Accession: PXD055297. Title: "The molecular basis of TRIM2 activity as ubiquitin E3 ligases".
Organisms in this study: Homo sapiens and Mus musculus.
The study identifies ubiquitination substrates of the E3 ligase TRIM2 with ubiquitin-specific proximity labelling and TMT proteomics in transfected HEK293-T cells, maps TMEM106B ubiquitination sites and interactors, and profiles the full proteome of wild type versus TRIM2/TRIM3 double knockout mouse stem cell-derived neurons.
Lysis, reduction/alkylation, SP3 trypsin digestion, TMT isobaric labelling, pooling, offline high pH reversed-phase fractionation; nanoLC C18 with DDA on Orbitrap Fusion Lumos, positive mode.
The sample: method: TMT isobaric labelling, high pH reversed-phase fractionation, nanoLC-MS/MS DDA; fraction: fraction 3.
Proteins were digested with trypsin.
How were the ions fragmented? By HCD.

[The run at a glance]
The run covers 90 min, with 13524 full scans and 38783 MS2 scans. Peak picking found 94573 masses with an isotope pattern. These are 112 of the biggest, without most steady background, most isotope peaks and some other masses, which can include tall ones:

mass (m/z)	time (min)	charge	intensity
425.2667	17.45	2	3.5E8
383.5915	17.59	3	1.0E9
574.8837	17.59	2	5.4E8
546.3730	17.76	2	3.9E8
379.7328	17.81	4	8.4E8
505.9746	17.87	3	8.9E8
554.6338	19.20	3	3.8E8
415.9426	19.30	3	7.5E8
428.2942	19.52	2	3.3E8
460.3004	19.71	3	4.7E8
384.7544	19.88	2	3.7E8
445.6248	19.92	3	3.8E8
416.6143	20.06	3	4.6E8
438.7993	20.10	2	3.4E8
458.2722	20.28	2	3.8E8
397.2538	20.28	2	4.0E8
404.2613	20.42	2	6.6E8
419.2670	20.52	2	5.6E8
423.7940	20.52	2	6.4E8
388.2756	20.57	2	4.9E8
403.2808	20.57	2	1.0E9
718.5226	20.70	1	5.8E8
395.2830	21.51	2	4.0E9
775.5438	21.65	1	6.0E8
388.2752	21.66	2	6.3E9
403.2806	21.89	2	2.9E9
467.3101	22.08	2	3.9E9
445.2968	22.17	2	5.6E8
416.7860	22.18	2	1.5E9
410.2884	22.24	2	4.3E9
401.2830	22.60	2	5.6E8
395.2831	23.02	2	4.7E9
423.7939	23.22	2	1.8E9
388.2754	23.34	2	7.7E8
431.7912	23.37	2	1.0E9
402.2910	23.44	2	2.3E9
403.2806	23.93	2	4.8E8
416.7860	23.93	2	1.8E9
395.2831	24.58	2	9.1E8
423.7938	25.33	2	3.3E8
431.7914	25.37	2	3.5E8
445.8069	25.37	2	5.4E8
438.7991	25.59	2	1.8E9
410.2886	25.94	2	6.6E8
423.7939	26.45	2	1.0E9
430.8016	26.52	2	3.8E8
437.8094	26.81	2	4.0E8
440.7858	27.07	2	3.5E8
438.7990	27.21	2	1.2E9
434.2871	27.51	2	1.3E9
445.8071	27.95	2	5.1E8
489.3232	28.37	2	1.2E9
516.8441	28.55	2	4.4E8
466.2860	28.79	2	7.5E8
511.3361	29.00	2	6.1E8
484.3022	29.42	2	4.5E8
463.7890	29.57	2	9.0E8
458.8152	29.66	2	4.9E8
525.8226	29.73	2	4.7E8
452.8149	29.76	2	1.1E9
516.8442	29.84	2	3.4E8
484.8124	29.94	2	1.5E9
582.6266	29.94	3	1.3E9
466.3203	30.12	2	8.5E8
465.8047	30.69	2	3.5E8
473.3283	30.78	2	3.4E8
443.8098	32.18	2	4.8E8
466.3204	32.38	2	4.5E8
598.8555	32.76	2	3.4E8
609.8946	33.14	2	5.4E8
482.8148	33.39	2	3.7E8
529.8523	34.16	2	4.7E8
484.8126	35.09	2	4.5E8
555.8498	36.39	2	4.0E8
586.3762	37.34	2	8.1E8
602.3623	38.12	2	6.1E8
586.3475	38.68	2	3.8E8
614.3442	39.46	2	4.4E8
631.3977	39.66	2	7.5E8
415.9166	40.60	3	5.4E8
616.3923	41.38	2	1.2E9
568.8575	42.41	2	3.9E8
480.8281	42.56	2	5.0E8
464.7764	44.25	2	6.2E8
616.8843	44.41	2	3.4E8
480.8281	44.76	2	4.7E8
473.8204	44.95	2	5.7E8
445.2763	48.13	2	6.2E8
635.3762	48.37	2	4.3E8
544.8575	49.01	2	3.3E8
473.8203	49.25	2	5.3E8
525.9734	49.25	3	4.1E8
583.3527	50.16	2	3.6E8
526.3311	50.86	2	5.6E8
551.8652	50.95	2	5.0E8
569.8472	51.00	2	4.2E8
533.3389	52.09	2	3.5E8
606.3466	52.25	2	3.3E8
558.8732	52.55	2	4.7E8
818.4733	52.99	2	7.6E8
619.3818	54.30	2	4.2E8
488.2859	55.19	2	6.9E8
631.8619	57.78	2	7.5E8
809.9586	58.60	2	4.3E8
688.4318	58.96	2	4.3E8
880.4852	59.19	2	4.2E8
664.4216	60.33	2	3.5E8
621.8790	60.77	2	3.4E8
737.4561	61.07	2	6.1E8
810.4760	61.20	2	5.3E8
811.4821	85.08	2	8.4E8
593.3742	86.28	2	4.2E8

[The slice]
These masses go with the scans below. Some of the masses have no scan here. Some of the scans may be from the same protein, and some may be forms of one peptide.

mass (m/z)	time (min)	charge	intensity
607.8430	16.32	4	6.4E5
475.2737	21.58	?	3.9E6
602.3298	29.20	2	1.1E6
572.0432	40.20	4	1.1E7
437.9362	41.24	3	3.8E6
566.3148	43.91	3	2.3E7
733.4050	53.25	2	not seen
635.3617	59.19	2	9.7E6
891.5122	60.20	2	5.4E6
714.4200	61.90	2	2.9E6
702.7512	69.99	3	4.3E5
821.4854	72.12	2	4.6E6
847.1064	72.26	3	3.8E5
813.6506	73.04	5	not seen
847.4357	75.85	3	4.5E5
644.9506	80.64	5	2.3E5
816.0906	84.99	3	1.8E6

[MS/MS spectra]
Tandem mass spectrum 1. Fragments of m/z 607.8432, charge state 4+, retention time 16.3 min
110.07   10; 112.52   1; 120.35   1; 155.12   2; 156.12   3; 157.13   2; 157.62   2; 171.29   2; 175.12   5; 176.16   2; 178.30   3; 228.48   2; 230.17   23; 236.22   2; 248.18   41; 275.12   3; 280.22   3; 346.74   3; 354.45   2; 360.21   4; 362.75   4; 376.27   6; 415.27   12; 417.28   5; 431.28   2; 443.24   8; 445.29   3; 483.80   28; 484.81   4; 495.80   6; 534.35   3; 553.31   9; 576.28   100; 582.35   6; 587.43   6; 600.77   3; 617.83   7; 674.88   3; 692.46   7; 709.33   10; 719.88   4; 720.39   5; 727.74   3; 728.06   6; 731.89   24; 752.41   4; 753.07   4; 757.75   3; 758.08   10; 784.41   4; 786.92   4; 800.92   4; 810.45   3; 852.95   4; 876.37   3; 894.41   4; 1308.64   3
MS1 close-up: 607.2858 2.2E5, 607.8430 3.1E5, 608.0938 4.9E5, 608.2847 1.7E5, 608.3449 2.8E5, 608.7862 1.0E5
Peak annotations: nothing assigned
Proposed peptides: unassigned

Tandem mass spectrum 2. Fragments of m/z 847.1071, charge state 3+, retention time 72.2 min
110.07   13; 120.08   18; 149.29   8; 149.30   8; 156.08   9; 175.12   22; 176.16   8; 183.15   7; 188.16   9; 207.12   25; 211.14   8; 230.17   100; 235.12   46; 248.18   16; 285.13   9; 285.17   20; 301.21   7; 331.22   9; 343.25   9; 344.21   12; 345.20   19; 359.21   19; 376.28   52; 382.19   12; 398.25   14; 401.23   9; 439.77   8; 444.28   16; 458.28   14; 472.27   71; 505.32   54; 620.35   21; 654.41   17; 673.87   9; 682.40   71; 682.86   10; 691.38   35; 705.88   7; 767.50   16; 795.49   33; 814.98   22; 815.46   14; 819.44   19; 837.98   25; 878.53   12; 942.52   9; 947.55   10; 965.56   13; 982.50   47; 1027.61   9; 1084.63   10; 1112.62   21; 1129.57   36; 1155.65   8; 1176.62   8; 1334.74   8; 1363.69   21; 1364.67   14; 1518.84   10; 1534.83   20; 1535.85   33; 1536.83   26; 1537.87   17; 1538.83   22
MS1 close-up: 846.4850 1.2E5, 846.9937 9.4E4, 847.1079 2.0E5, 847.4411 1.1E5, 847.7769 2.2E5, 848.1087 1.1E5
Peak annotations: intact tag (230.17); b5+ (682.40); b3+ (472.27); y2+ (505.32); y1+ (376.28); y6+ (982.50); internal PH (235.12); y7+ (1129.57); y4+ (691.38); b6+ (795.49); internal PH-CO (207.12); y9+ (1363.69); y3+ (620.35); y5+ (819.44); F immonium (120.08); a5+ (654.41); a6+ (767.50); a3+ (444.28); b8-CH4SO+ (965.56); H immonium (110.07); b1+ (344.21); b7-CH4SO+ (878.53); internal FPH (382.19); b7+ (942.52); internal HF (285.13); b2+ (401.23); internal PI (211.14); b9+ (1176.62); b11++ (705.88); internal PI-CO (183.15)
Proposed peptides: {"(tmt)-NGAPIIM(ox)SFPHFYQADEK(tmt)": "secure"}
From: Lysosome membrane protein 2 (Scarb2, O35114)

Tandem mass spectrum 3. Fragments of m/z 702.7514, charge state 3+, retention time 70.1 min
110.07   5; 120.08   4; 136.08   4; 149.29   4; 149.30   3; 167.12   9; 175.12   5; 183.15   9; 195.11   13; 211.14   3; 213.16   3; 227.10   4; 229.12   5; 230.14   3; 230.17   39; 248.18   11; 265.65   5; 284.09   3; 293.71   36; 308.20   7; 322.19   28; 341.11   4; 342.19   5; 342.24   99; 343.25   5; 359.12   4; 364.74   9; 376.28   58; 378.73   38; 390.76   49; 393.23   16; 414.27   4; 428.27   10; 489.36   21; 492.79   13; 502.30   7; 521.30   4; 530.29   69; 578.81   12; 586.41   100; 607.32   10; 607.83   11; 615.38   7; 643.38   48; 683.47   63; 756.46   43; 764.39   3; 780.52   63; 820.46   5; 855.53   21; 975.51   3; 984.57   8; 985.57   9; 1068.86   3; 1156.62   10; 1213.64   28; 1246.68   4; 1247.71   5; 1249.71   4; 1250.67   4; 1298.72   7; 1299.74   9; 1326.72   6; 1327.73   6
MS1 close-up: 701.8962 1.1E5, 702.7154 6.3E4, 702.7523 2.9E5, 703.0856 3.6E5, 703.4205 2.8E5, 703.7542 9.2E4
Peak annotations: y3+ (586.41); y4++ (342.24); b2+ (530.29); y5+ (780.52); y4+ (683.47); y1+ (376.28); y5++ (390.76); b3+ (643.38); b4+ (756.46); intact tag (230.17); b4++ (378.73); y3++ (293.71); b3++ (322.19); b9+ (1213.64); b5+ (855.53); y2+ (489.36); b1+ (393.23); internal PP (195.11); b6++ (492.79); b8++ (578.81); b9++ iso1 (607.83); b5++ (428.27); b8+ (1156.62); b9++ (607.32); internal PP-CO (167.12); b6+ iso1 (985.57); internal IP-CO (183.15); b6+ (984.57); internal IPP (308.20); a2+ (502.30); a3+ (615.38); b10+ iso1 (1327.73); b10+ (1326.72); H immonium (110.07); b2++ (265.65); internal VE (229.12); internal EGDG (359.12); Y immonium (136.08); b7++ (521.30); internal IP (211.14); internal LV (213.16)
Proposed peptides: {"(tmt)-YHILVEGDGIPPPIK(tmt)": "secure"}
From: Probable ATP-dependent RNA helicase DDX41 (Ddx41, Q91VN6)

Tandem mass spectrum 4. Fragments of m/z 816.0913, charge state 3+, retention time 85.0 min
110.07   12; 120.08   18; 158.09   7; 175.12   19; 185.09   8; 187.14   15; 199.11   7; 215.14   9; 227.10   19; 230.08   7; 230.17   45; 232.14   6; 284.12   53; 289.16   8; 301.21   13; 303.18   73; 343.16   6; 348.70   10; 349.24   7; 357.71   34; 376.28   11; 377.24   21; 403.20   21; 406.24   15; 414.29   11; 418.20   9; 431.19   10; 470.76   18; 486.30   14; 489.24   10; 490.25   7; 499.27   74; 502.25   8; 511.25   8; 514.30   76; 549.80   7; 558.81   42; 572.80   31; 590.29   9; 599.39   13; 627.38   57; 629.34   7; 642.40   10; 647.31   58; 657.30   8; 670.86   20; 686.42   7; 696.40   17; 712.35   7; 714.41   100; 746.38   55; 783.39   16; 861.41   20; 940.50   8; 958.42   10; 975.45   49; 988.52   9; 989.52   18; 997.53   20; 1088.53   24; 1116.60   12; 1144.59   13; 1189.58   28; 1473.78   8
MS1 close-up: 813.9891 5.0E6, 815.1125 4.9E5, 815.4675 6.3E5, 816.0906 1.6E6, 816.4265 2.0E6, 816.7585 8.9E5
Peak annotations: b4+ (714.41); b2+ (514.30); b7++ (499.27); y3+ (303.18); y7+ (647.31); b3+ (627.38); y8+ (746.38); internal PEG (284.12); y10+ (975.45); intact tag (230.17); b4++ (357.71); b8++ (572.80); y12+ (1189.58); y11+ (1088.53); b1+ (377.24); y9+ (861.41); b10-H2O++ (670.86); b7+ (997.53); y1+ (175.12); internal PE (227.10); b6++ (470.76); F immonium (120.08); b4-H2O+ (696.40); internal LT-CO (187.14); b5++ (406.24); a2+ (486.30); b8+ (1144.59); a3+ (599.39); H immonium (110.07); a8+ (1116.60); internal PEGF (431.19); y5+ (489.24); b4-H2O++ (348.70); y10-NH3+ (958.42); y4+ (418.20); internal LT (215.14); y6+ (590.29); internal SP (185.09); b6+ (940.50); internal ND (230.08); y1-NH3+ (158.09); internal PE-CO (199.11); a4+ (686.42); a1+ (349.24); internal IND (343.16); y2+ (232.14)
Proposed peptides: {"(tmt)-FHISPEGFLTINDVGTADAGR": "secure"}
From: Peroxidasin homolog (Pxdn, Q3UQ28)

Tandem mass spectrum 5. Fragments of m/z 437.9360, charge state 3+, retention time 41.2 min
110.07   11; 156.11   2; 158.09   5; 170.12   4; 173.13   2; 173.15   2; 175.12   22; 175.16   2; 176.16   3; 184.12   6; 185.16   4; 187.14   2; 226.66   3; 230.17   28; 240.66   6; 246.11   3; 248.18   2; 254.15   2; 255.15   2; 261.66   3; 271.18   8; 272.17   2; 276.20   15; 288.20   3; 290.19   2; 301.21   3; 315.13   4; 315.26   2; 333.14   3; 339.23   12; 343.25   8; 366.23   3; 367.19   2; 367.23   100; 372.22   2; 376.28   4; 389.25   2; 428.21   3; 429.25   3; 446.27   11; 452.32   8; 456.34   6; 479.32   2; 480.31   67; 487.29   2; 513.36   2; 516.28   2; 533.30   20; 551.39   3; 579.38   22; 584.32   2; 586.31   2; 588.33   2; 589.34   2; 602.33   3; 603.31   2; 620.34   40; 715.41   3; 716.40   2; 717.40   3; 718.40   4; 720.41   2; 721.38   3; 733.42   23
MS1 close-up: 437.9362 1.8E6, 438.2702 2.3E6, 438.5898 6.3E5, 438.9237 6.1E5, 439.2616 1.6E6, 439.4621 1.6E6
Peak annotations: b1+ (367.23); b2+ (480.31); y6+ (620.34); intact tag (230.17); y7+ (733.42); b3+ (579.38); y1+ (175.12); y5+ (533.30); a1+ (339.23); y4+ (446.27); H immonium (110.07); a2+ (452.32); y2-NH3+ (271.18); b2++ (240.66); b1++ (184.12); y1-NH3+ (158.09); y4-NH3+ (429.25); y6-H2O+ (602.33); y2+ (288.20); y7-H2O+ (715.41); a3+ (551.39); internal SGT (246.11); internal SSGT (333.14); y5-NH3+ (516.28); y6-NH3+ (603.31); y3+ (389.25); b3++ (290.19); y3-NH3+ (372.22)
Proposed peptides: {"(tmt)-HLVLSSGTLR": "secure"}
From: Peroxidasin homolog (Pxdn, Q3UQ28)

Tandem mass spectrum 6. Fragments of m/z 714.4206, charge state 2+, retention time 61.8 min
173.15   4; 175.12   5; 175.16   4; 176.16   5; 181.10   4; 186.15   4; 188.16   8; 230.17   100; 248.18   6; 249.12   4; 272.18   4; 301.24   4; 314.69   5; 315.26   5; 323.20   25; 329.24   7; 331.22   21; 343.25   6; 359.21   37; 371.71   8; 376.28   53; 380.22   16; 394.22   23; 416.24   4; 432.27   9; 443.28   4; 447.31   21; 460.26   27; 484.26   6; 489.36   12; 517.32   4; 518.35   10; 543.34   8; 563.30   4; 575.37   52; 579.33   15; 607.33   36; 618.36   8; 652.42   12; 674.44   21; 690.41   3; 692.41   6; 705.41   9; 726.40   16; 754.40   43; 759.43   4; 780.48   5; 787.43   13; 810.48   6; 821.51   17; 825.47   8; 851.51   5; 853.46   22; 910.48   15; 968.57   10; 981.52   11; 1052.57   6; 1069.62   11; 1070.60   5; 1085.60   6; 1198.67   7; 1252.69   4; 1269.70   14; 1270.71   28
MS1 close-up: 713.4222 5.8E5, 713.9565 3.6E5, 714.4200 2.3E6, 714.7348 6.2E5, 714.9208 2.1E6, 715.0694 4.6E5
Peak annotations: intact tag (230.17); y1+ (376.28); y4+ (575.37); b4+ (754.40); b1+ (359.21); b3+ (607.33); b2+ (460.26); b5+ (853.46); y2+ (447.31); a1+ (331.22); y5+ (674.44); y6+ (821.51); a4+ (726.40); b6+ (910.48); a3+ (579.33); y8+ (1069.62); b7+ (981.52); y3+ (518.35); y7+ (968.57); a2+ (432.27); precursor-H2O++ (705.41); a5+ (825.47); internal TF (249.12)
Proposed peptides: {"(tmt)-ETFFVGAAK(tmt)": "secure"}
From: Fas apoptotic inhibitory molecule 1 (Faim, Q9WUD8)

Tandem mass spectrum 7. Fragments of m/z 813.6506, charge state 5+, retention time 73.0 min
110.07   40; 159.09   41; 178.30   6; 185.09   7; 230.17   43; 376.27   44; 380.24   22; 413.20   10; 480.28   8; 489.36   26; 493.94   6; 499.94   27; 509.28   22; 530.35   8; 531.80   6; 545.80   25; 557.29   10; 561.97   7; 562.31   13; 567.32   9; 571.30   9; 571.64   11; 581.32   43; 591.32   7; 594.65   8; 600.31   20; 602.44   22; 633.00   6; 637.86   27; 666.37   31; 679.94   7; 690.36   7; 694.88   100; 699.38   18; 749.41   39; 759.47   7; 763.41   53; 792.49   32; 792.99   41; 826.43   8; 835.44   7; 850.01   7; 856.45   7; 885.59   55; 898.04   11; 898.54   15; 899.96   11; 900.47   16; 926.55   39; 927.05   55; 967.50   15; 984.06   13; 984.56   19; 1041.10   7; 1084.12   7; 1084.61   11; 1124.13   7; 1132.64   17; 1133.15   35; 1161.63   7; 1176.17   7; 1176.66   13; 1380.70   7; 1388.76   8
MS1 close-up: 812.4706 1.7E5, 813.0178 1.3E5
Peak annotations: b10++ (694.88); y6+ (885.59); y13++ (927.05); b11++ (763.41); y1+ (376.27); intact tag (230.17); b7++ (581.32); W immonium (159.09); y10++ iso1 (792.99); H immonium (110.07); y17++ (1133.15); y10++ (792.49); b9++ (666.37); b8++ (637.86); y2+ (489.36); b6++ (545.80); y3+ (602.44); b3++ (380.24); b11+++ (509.28); b13+++ (600.31); y14++ (984.56); internal DPEK(tmt) (699.38); b13++ iso1 (900.47); y12++ (898.54); y18++ (1176.66); b12+++ iso1 (571.64); y16++ (1084.61); b13++ (899.96); internal PSLD (413.20); b12+++ (571.30); b10+ (1388.76); b5++ (480.28); b7+ (1161.63); b3+ (759.47); y11++ (850.01); b12++ (856.45); y17-H2O++ (1124.13); internal SP (185.09); y15++ (1041.10)
Proposed peptides: {"(tmt)-GK(tmt)DEAMAIGGHWSPSLDGPDPEK(tmt)DPSVLIK(tmt) selected as M+1": "probable"}
From: Cell division cycle and apoptosis regulator protein 1 (CCAR1, Q8IX12, Homo sapiens)

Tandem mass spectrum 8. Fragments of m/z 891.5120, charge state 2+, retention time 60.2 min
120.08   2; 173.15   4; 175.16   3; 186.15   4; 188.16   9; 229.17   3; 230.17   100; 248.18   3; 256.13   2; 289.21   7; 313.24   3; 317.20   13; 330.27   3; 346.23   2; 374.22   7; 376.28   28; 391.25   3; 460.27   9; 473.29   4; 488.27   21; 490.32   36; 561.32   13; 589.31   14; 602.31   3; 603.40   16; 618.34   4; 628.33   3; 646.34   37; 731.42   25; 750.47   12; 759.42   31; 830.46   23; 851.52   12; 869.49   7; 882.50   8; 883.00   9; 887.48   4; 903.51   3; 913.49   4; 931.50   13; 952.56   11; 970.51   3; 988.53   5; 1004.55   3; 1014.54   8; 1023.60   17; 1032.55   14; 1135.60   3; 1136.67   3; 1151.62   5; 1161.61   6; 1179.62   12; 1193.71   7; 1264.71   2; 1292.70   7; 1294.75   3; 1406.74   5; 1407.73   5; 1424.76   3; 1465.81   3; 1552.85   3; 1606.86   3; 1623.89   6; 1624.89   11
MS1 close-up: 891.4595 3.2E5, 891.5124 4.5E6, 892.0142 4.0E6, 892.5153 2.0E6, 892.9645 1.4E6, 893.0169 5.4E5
Peak annotations: intact tag (230.17); b5+ (646.34); y2+ (490.32); b6+ (759.42); y1+ (376.28); a6+ (731.42); b7+ (830.46); b3+ (488.27); y7+ (1023.60); y3+ (603.40); b4+ (589.31); b9+ (1032.55); a4+ (561.32); b1+ (317.20); b8+ (931.50); y4+ (750.47); y5+ (851.52); b10+ (1179.62); y6+ (952.56); precursor-NH3++ (883.00); a3+ (460.27); b9-H2O+ (1014.54); precursor-H2O++ (882.50); b2+ (374.22); a1+ (289.21); b11+ (1292.70); y9+ (1193.71); b10-H2O+ (1161.61); b12+ iso1 (1407.73); a10+ (1151.62); b12+ (1406.74); y2-NH3+ (473.29); b8-H2O+ (913.49); a5+ (618.34); y10+ (1294.75); a8+ (903.51); b5-H2O+ (628.33); y12+ (1465.81); F immonium (120.08); a2+ (346.23); a11+ (1264.71)
Proposed peptides: {"(tmt)-SGNTGIATTFINK(tmt)": "secure"}
From: Probable ATP-dependent RNA helicase DDX41 (Ddx41, Q91VN6)

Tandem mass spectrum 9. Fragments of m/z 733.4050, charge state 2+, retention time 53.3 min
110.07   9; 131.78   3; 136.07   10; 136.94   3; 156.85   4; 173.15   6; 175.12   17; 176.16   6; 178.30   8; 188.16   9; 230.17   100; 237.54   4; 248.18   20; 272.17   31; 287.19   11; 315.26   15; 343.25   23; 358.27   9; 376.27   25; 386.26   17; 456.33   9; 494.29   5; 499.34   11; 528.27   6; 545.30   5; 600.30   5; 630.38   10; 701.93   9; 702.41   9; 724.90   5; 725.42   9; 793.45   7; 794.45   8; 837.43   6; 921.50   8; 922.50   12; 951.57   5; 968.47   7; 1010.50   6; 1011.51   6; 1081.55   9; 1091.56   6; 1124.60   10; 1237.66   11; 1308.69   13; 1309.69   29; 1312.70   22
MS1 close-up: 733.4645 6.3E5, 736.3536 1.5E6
Peak annotations: intact tag (230.17); y1+ (175.12); b2+ (386.26); b3+ (499.34); b1+ (287.19); Y immonium (136.07); b4+ (630.38); a2+ (358.27); b6+ (921.50); b5+ (793.45); y5-NH3+ (528.27); y5+ (545.30)
Proposed peptides: {"(tmt)-GVLMYQPSSVR": "secure"}
From: E3 SUMO-protein ligase PIAS2 (Pias2, Q8C5D8)

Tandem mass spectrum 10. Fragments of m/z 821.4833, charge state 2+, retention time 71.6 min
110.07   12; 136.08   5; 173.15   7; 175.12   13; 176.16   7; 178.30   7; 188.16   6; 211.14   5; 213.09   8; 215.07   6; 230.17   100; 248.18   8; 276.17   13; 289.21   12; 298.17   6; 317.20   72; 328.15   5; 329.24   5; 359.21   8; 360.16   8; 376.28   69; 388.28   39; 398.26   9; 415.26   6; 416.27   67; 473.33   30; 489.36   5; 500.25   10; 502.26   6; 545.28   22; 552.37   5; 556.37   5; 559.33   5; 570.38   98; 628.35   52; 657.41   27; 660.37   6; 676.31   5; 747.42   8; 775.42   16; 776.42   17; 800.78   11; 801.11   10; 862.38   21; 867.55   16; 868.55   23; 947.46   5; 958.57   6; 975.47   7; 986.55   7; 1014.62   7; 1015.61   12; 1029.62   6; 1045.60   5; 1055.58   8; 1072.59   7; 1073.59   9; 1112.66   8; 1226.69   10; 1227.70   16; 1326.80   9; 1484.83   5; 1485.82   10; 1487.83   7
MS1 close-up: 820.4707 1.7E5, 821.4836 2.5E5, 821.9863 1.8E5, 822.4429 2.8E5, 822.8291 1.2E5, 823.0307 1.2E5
Peak annotations: intact tag (230.17); y3+ (570.38); b1+ (317.20); y1+ (376.28); b2+ (416.27); b4+ (628.35); a2+ (388.28); y2+ (473.33); y4+ (657.41); b5+ (775.42); y6+ (867.55); a1+ (289.21); y9+ (1226.69); b2-H2O+ (398.26); b8+ iso1 (1073.59); internal PD (213.09); a5+ (747.42); b8+ (1072.59); y7+ (1014.62); internal PLS (298.17); y3-H2O+ (552.37); internal PL (211.14)
Proposed peptides: {"(tmt)-SVPDFPLSPPK(tmt)": "secure"}
From: Stathmin (Stmn1, P54227)

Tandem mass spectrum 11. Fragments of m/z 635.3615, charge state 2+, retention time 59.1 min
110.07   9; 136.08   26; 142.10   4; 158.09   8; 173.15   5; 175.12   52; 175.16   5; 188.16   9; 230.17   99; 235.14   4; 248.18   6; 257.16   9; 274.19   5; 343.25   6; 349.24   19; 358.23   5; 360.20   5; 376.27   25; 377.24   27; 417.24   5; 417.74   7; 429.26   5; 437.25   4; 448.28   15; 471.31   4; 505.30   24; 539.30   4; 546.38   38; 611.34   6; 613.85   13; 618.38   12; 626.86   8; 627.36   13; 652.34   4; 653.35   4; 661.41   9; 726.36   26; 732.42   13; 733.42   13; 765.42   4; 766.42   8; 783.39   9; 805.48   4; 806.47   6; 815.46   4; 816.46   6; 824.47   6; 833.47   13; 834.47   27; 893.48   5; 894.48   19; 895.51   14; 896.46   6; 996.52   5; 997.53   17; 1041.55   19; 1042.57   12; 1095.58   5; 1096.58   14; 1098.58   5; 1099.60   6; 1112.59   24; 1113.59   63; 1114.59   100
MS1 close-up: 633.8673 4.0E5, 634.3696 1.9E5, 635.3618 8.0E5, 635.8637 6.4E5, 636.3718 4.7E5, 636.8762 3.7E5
Peak annotations: intact tag (230.17); y1+ (175.12); b1+ (377.24); Y immonium (136.08); b2+ (505.30); a1+ (349.24); b5+ (833.47); b4+ (732.42); b3+ (618.38); y2-NH3+ (257.16); y1-NH3+ (158.09); y2+ (274.19); b6+ (996.52); y7+ (893.48); a5+ (805.48); b5-H2O+ (815.46); y5+ (652.34); y3+ (437.25)
Proposed peptides: {"(tmt)-FQINTYVR": "secure"}
From: Lysosome membrane protein 2 (Scarb2, O35114)

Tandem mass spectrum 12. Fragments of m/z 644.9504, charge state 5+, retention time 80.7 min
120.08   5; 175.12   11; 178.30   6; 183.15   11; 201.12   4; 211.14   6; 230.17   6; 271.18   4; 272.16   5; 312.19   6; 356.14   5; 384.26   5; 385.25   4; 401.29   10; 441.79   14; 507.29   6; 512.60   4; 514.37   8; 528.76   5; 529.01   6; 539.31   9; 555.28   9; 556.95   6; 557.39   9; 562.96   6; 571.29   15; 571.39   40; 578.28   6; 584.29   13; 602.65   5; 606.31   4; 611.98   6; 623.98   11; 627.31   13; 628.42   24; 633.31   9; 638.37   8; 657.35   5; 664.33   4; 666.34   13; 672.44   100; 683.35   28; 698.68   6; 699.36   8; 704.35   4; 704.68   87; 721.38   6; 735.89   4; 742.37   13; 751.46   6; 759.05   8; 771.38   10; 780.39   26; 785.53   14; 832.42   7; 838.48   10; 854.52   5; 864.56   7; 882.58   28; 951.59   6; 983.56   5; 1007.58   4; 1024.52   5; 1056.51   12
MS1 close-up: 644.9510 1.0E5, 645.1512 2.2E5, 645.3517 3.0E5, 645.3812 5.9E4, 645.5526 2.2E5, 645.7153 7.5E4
Peak annotations: y6+ (672.44); b14+++ (704.68); y5+ (571.39); y8+ (882.58); b16+++ (780.39); b3+ (571.29); y8++ (441.79); y7+ (785.53); b11+++ (584.29); b13+++ (666.34); b15+++ (742.37); b14++ (1056.51); internal PL-CO (183.15); y1+ (175.12); y3+ (401.29); b12+++ (633.31); b10+++ (555.28); y4+ (514.37); b8++ (699.36); b10++ (832.42); y8-H2O+ (864.56); b3-CH4SO+ (507.29); internal PL (211.14); intact tag (230.17); internal PLT (312.19); F immonium (120.08); internal LTG (272.16); y3-NH3+ (384.26); y2-NH3+ (271.18); internal LTGI (385.25)
Proposed peptides: {"(tmt)-GM(ox)HPNK(tmt)EEHESFVDINPLTGIILR": "secure"}
From: Lysosome membrane protein 2 (Scarb2, O35114)

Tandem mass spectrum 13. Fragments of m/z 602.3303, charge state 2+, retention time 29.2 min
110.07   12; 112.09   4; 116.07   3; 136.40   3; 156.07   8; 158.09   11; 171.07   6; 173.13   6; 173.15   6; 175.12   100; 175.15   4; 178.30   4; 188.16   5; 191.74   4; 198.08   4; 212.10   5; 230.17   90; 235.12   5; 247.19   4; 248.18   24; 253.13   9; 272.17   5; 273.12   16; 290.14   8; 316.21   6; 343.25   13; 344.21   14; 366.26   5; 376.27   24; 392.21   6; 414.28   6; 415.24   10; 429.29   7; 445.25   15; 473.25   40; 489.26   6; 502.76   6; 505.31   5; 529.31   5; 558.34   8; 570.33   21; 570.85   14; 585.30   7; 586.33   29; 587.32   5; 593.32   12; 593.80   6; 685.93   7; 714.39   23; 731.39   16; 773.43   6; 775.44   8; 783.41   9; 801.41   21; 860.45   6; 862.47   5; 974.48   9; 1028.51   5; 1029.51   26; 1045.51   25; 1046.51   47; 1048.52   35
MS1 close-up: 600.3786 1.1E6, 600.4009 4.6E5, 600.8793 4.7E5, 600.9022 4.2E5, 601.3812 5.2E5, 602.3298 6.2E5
Peak annotations: y1+ (175.12); intact tag (230.17); b2+ (473.25); b3+ (586.33); b7+ (1029.51); b4+ (714.39); b5+ (801.41); y2-NH3+ (273.12); y6+ (731.39); a2+ (445.25); b1+ (344.21); precursor-H2O++ (593.32); y1-NH3+ (158.09); b5-H2O+ (783.41); a3+ (558.34); y2+ (290.14); a5+ (773.43); a1+ (316.21); y7+ (860.45); precursor-NH3++ (593.80); R-NH3 immonium (112.09)
Proposed peptides: {"(tmt)-NEIQSIDR": "secure"}
From: Peroxidasin homolog (Pxdn, Q3UQ28)

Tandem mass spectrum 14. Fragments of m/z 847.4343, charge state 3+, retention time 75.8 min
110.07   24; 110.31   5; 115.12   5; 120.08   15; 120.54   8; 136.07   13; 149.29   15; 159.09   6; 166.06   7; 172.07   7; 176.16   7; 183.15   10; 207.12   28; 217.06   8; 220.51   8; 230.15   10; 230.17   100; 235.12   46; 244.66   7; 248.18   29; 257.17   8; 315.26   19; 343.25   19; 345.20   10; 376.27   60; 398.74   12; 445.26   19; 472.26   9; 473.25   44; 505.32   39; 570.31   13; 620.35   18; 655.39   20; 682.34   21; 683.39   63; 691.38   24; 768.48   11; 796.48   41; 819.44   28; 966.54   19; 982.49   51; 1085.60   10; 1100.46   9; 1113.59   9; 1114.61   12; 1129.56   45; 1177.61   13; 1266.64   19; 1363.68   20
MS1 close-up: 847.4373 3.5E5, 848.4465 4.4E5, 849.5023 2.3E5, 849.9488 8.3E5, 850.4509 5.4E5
Against scan 2, the neutral mass is about 0.98 Da heavier. Recurring here: that scan's y1+, y2+, y3+, y4+, y5+, y6+, y7+ and y9+. Moved by the same mass: scan 2's b1+ to 345.20, b3+ to 473.25, b5+ to 683.39, b6+ to 796.48, b9+ to 1177.61.
Peak annotations: intact tag (230.17); b5+ (683.39); y1+ (376.27); y6+ (982.49); internal PH (235.12); y7+ (1129.56); b3+ (473.25); b6+ (796.48); y2+ (505.32); y5+ (819.44); internal PH-CO (207.12); y4+ (691.38); H immonium (110.07); y9++ (682.34); y9+ (1363.68); b8-CH4SO+ (966.54); y8+ (1266.64); a3+ (445.26); y3+ (620.35); F immonium (120.08); Y immonium (136.07); b9+ (1177.61); b4+ (570.31); a6+ (768.48); b1+ (345.20)
Proposed peptides: {"(tmt)-N(deam)GAPIIM(ox)SFPHFYQADEK(tmt)": "secure"}
From: Lysosome membrane protein 2 (Scarb2, O35114)

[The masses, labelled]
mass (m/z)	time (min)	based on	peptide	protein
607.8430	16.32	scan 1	unknown	-
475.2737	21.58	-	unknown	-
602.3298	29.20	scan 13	(tmt)-NEIQSIDR	Pxdn
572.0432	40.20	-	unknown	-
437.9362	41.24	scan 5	(tmt)-HLVLSSGTLR	Pxdn
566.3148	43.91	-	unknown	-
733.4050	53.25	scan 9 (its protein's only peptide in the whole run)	(tmt)-GVLMYQPSSVR	Pias2 (rests on one peptide)
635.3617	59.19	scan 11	(tmt)-FQINTYVR	Scarb2
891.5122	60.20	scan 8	(tmt)-SGNTGIATTFINK(tmt)	Ddx41
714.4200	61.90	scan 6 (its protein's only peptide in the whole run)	(tmt)-ETFFVGAAK(tmt)	Faim (rests on one peptide)
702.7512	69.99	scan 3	(tmt)-YHILVEGDGIPPPIK(tmt)	Ddx41
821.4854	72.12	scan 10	(tmt)-SVPDFPLSPPK(tmt)	Stmn1
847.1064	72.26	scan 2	(tmt)-NGAPIIM(ox)SFPHFYQADEK(tmt)	Scarb2
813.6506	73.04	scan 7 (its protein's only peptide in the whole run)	(tmt)-GK(tmt)DEAMAIGGHWSPSLDGPDPEK(tmt)DPSVLIK(tmt) selected as M+1	CCAR1 (rests on one peptide)
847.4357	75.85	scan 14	(tmt)-N(deam)GAPIIM(ox)SFPHFYQADEK(tmt)	Scarb2
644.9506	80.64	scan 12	(tmt)-GM(ox)HPNK(tmt)EEHESFVDINPLTGIILR	Scarb2
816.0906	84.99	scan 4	(tmt)-FHISPEGFLTINDVGTADAGR	Pxdn

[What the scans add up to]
- Scans 2, 11, 12 and 14: 3 peptides of Lysosome membrane protein 2 (Scarb2, O35114). These scans cover residues 331-348, 355-378 and 383-390 of its 478 residues.
- Scans 3 and 8: 2 peptides of Probable ATP-dependent RNA helicase DDX41 (Ddx41, Q91VN6). These scans cover residues 167-181 and 526-538 of its 622 residues.
- Scans 4, 5 and 13: 3 peptides of Peroxidasin homolog (Pxdn, Q3UQ28). These scans cover residues 117-124, 476-485 and 568-588 of its 1475 residues.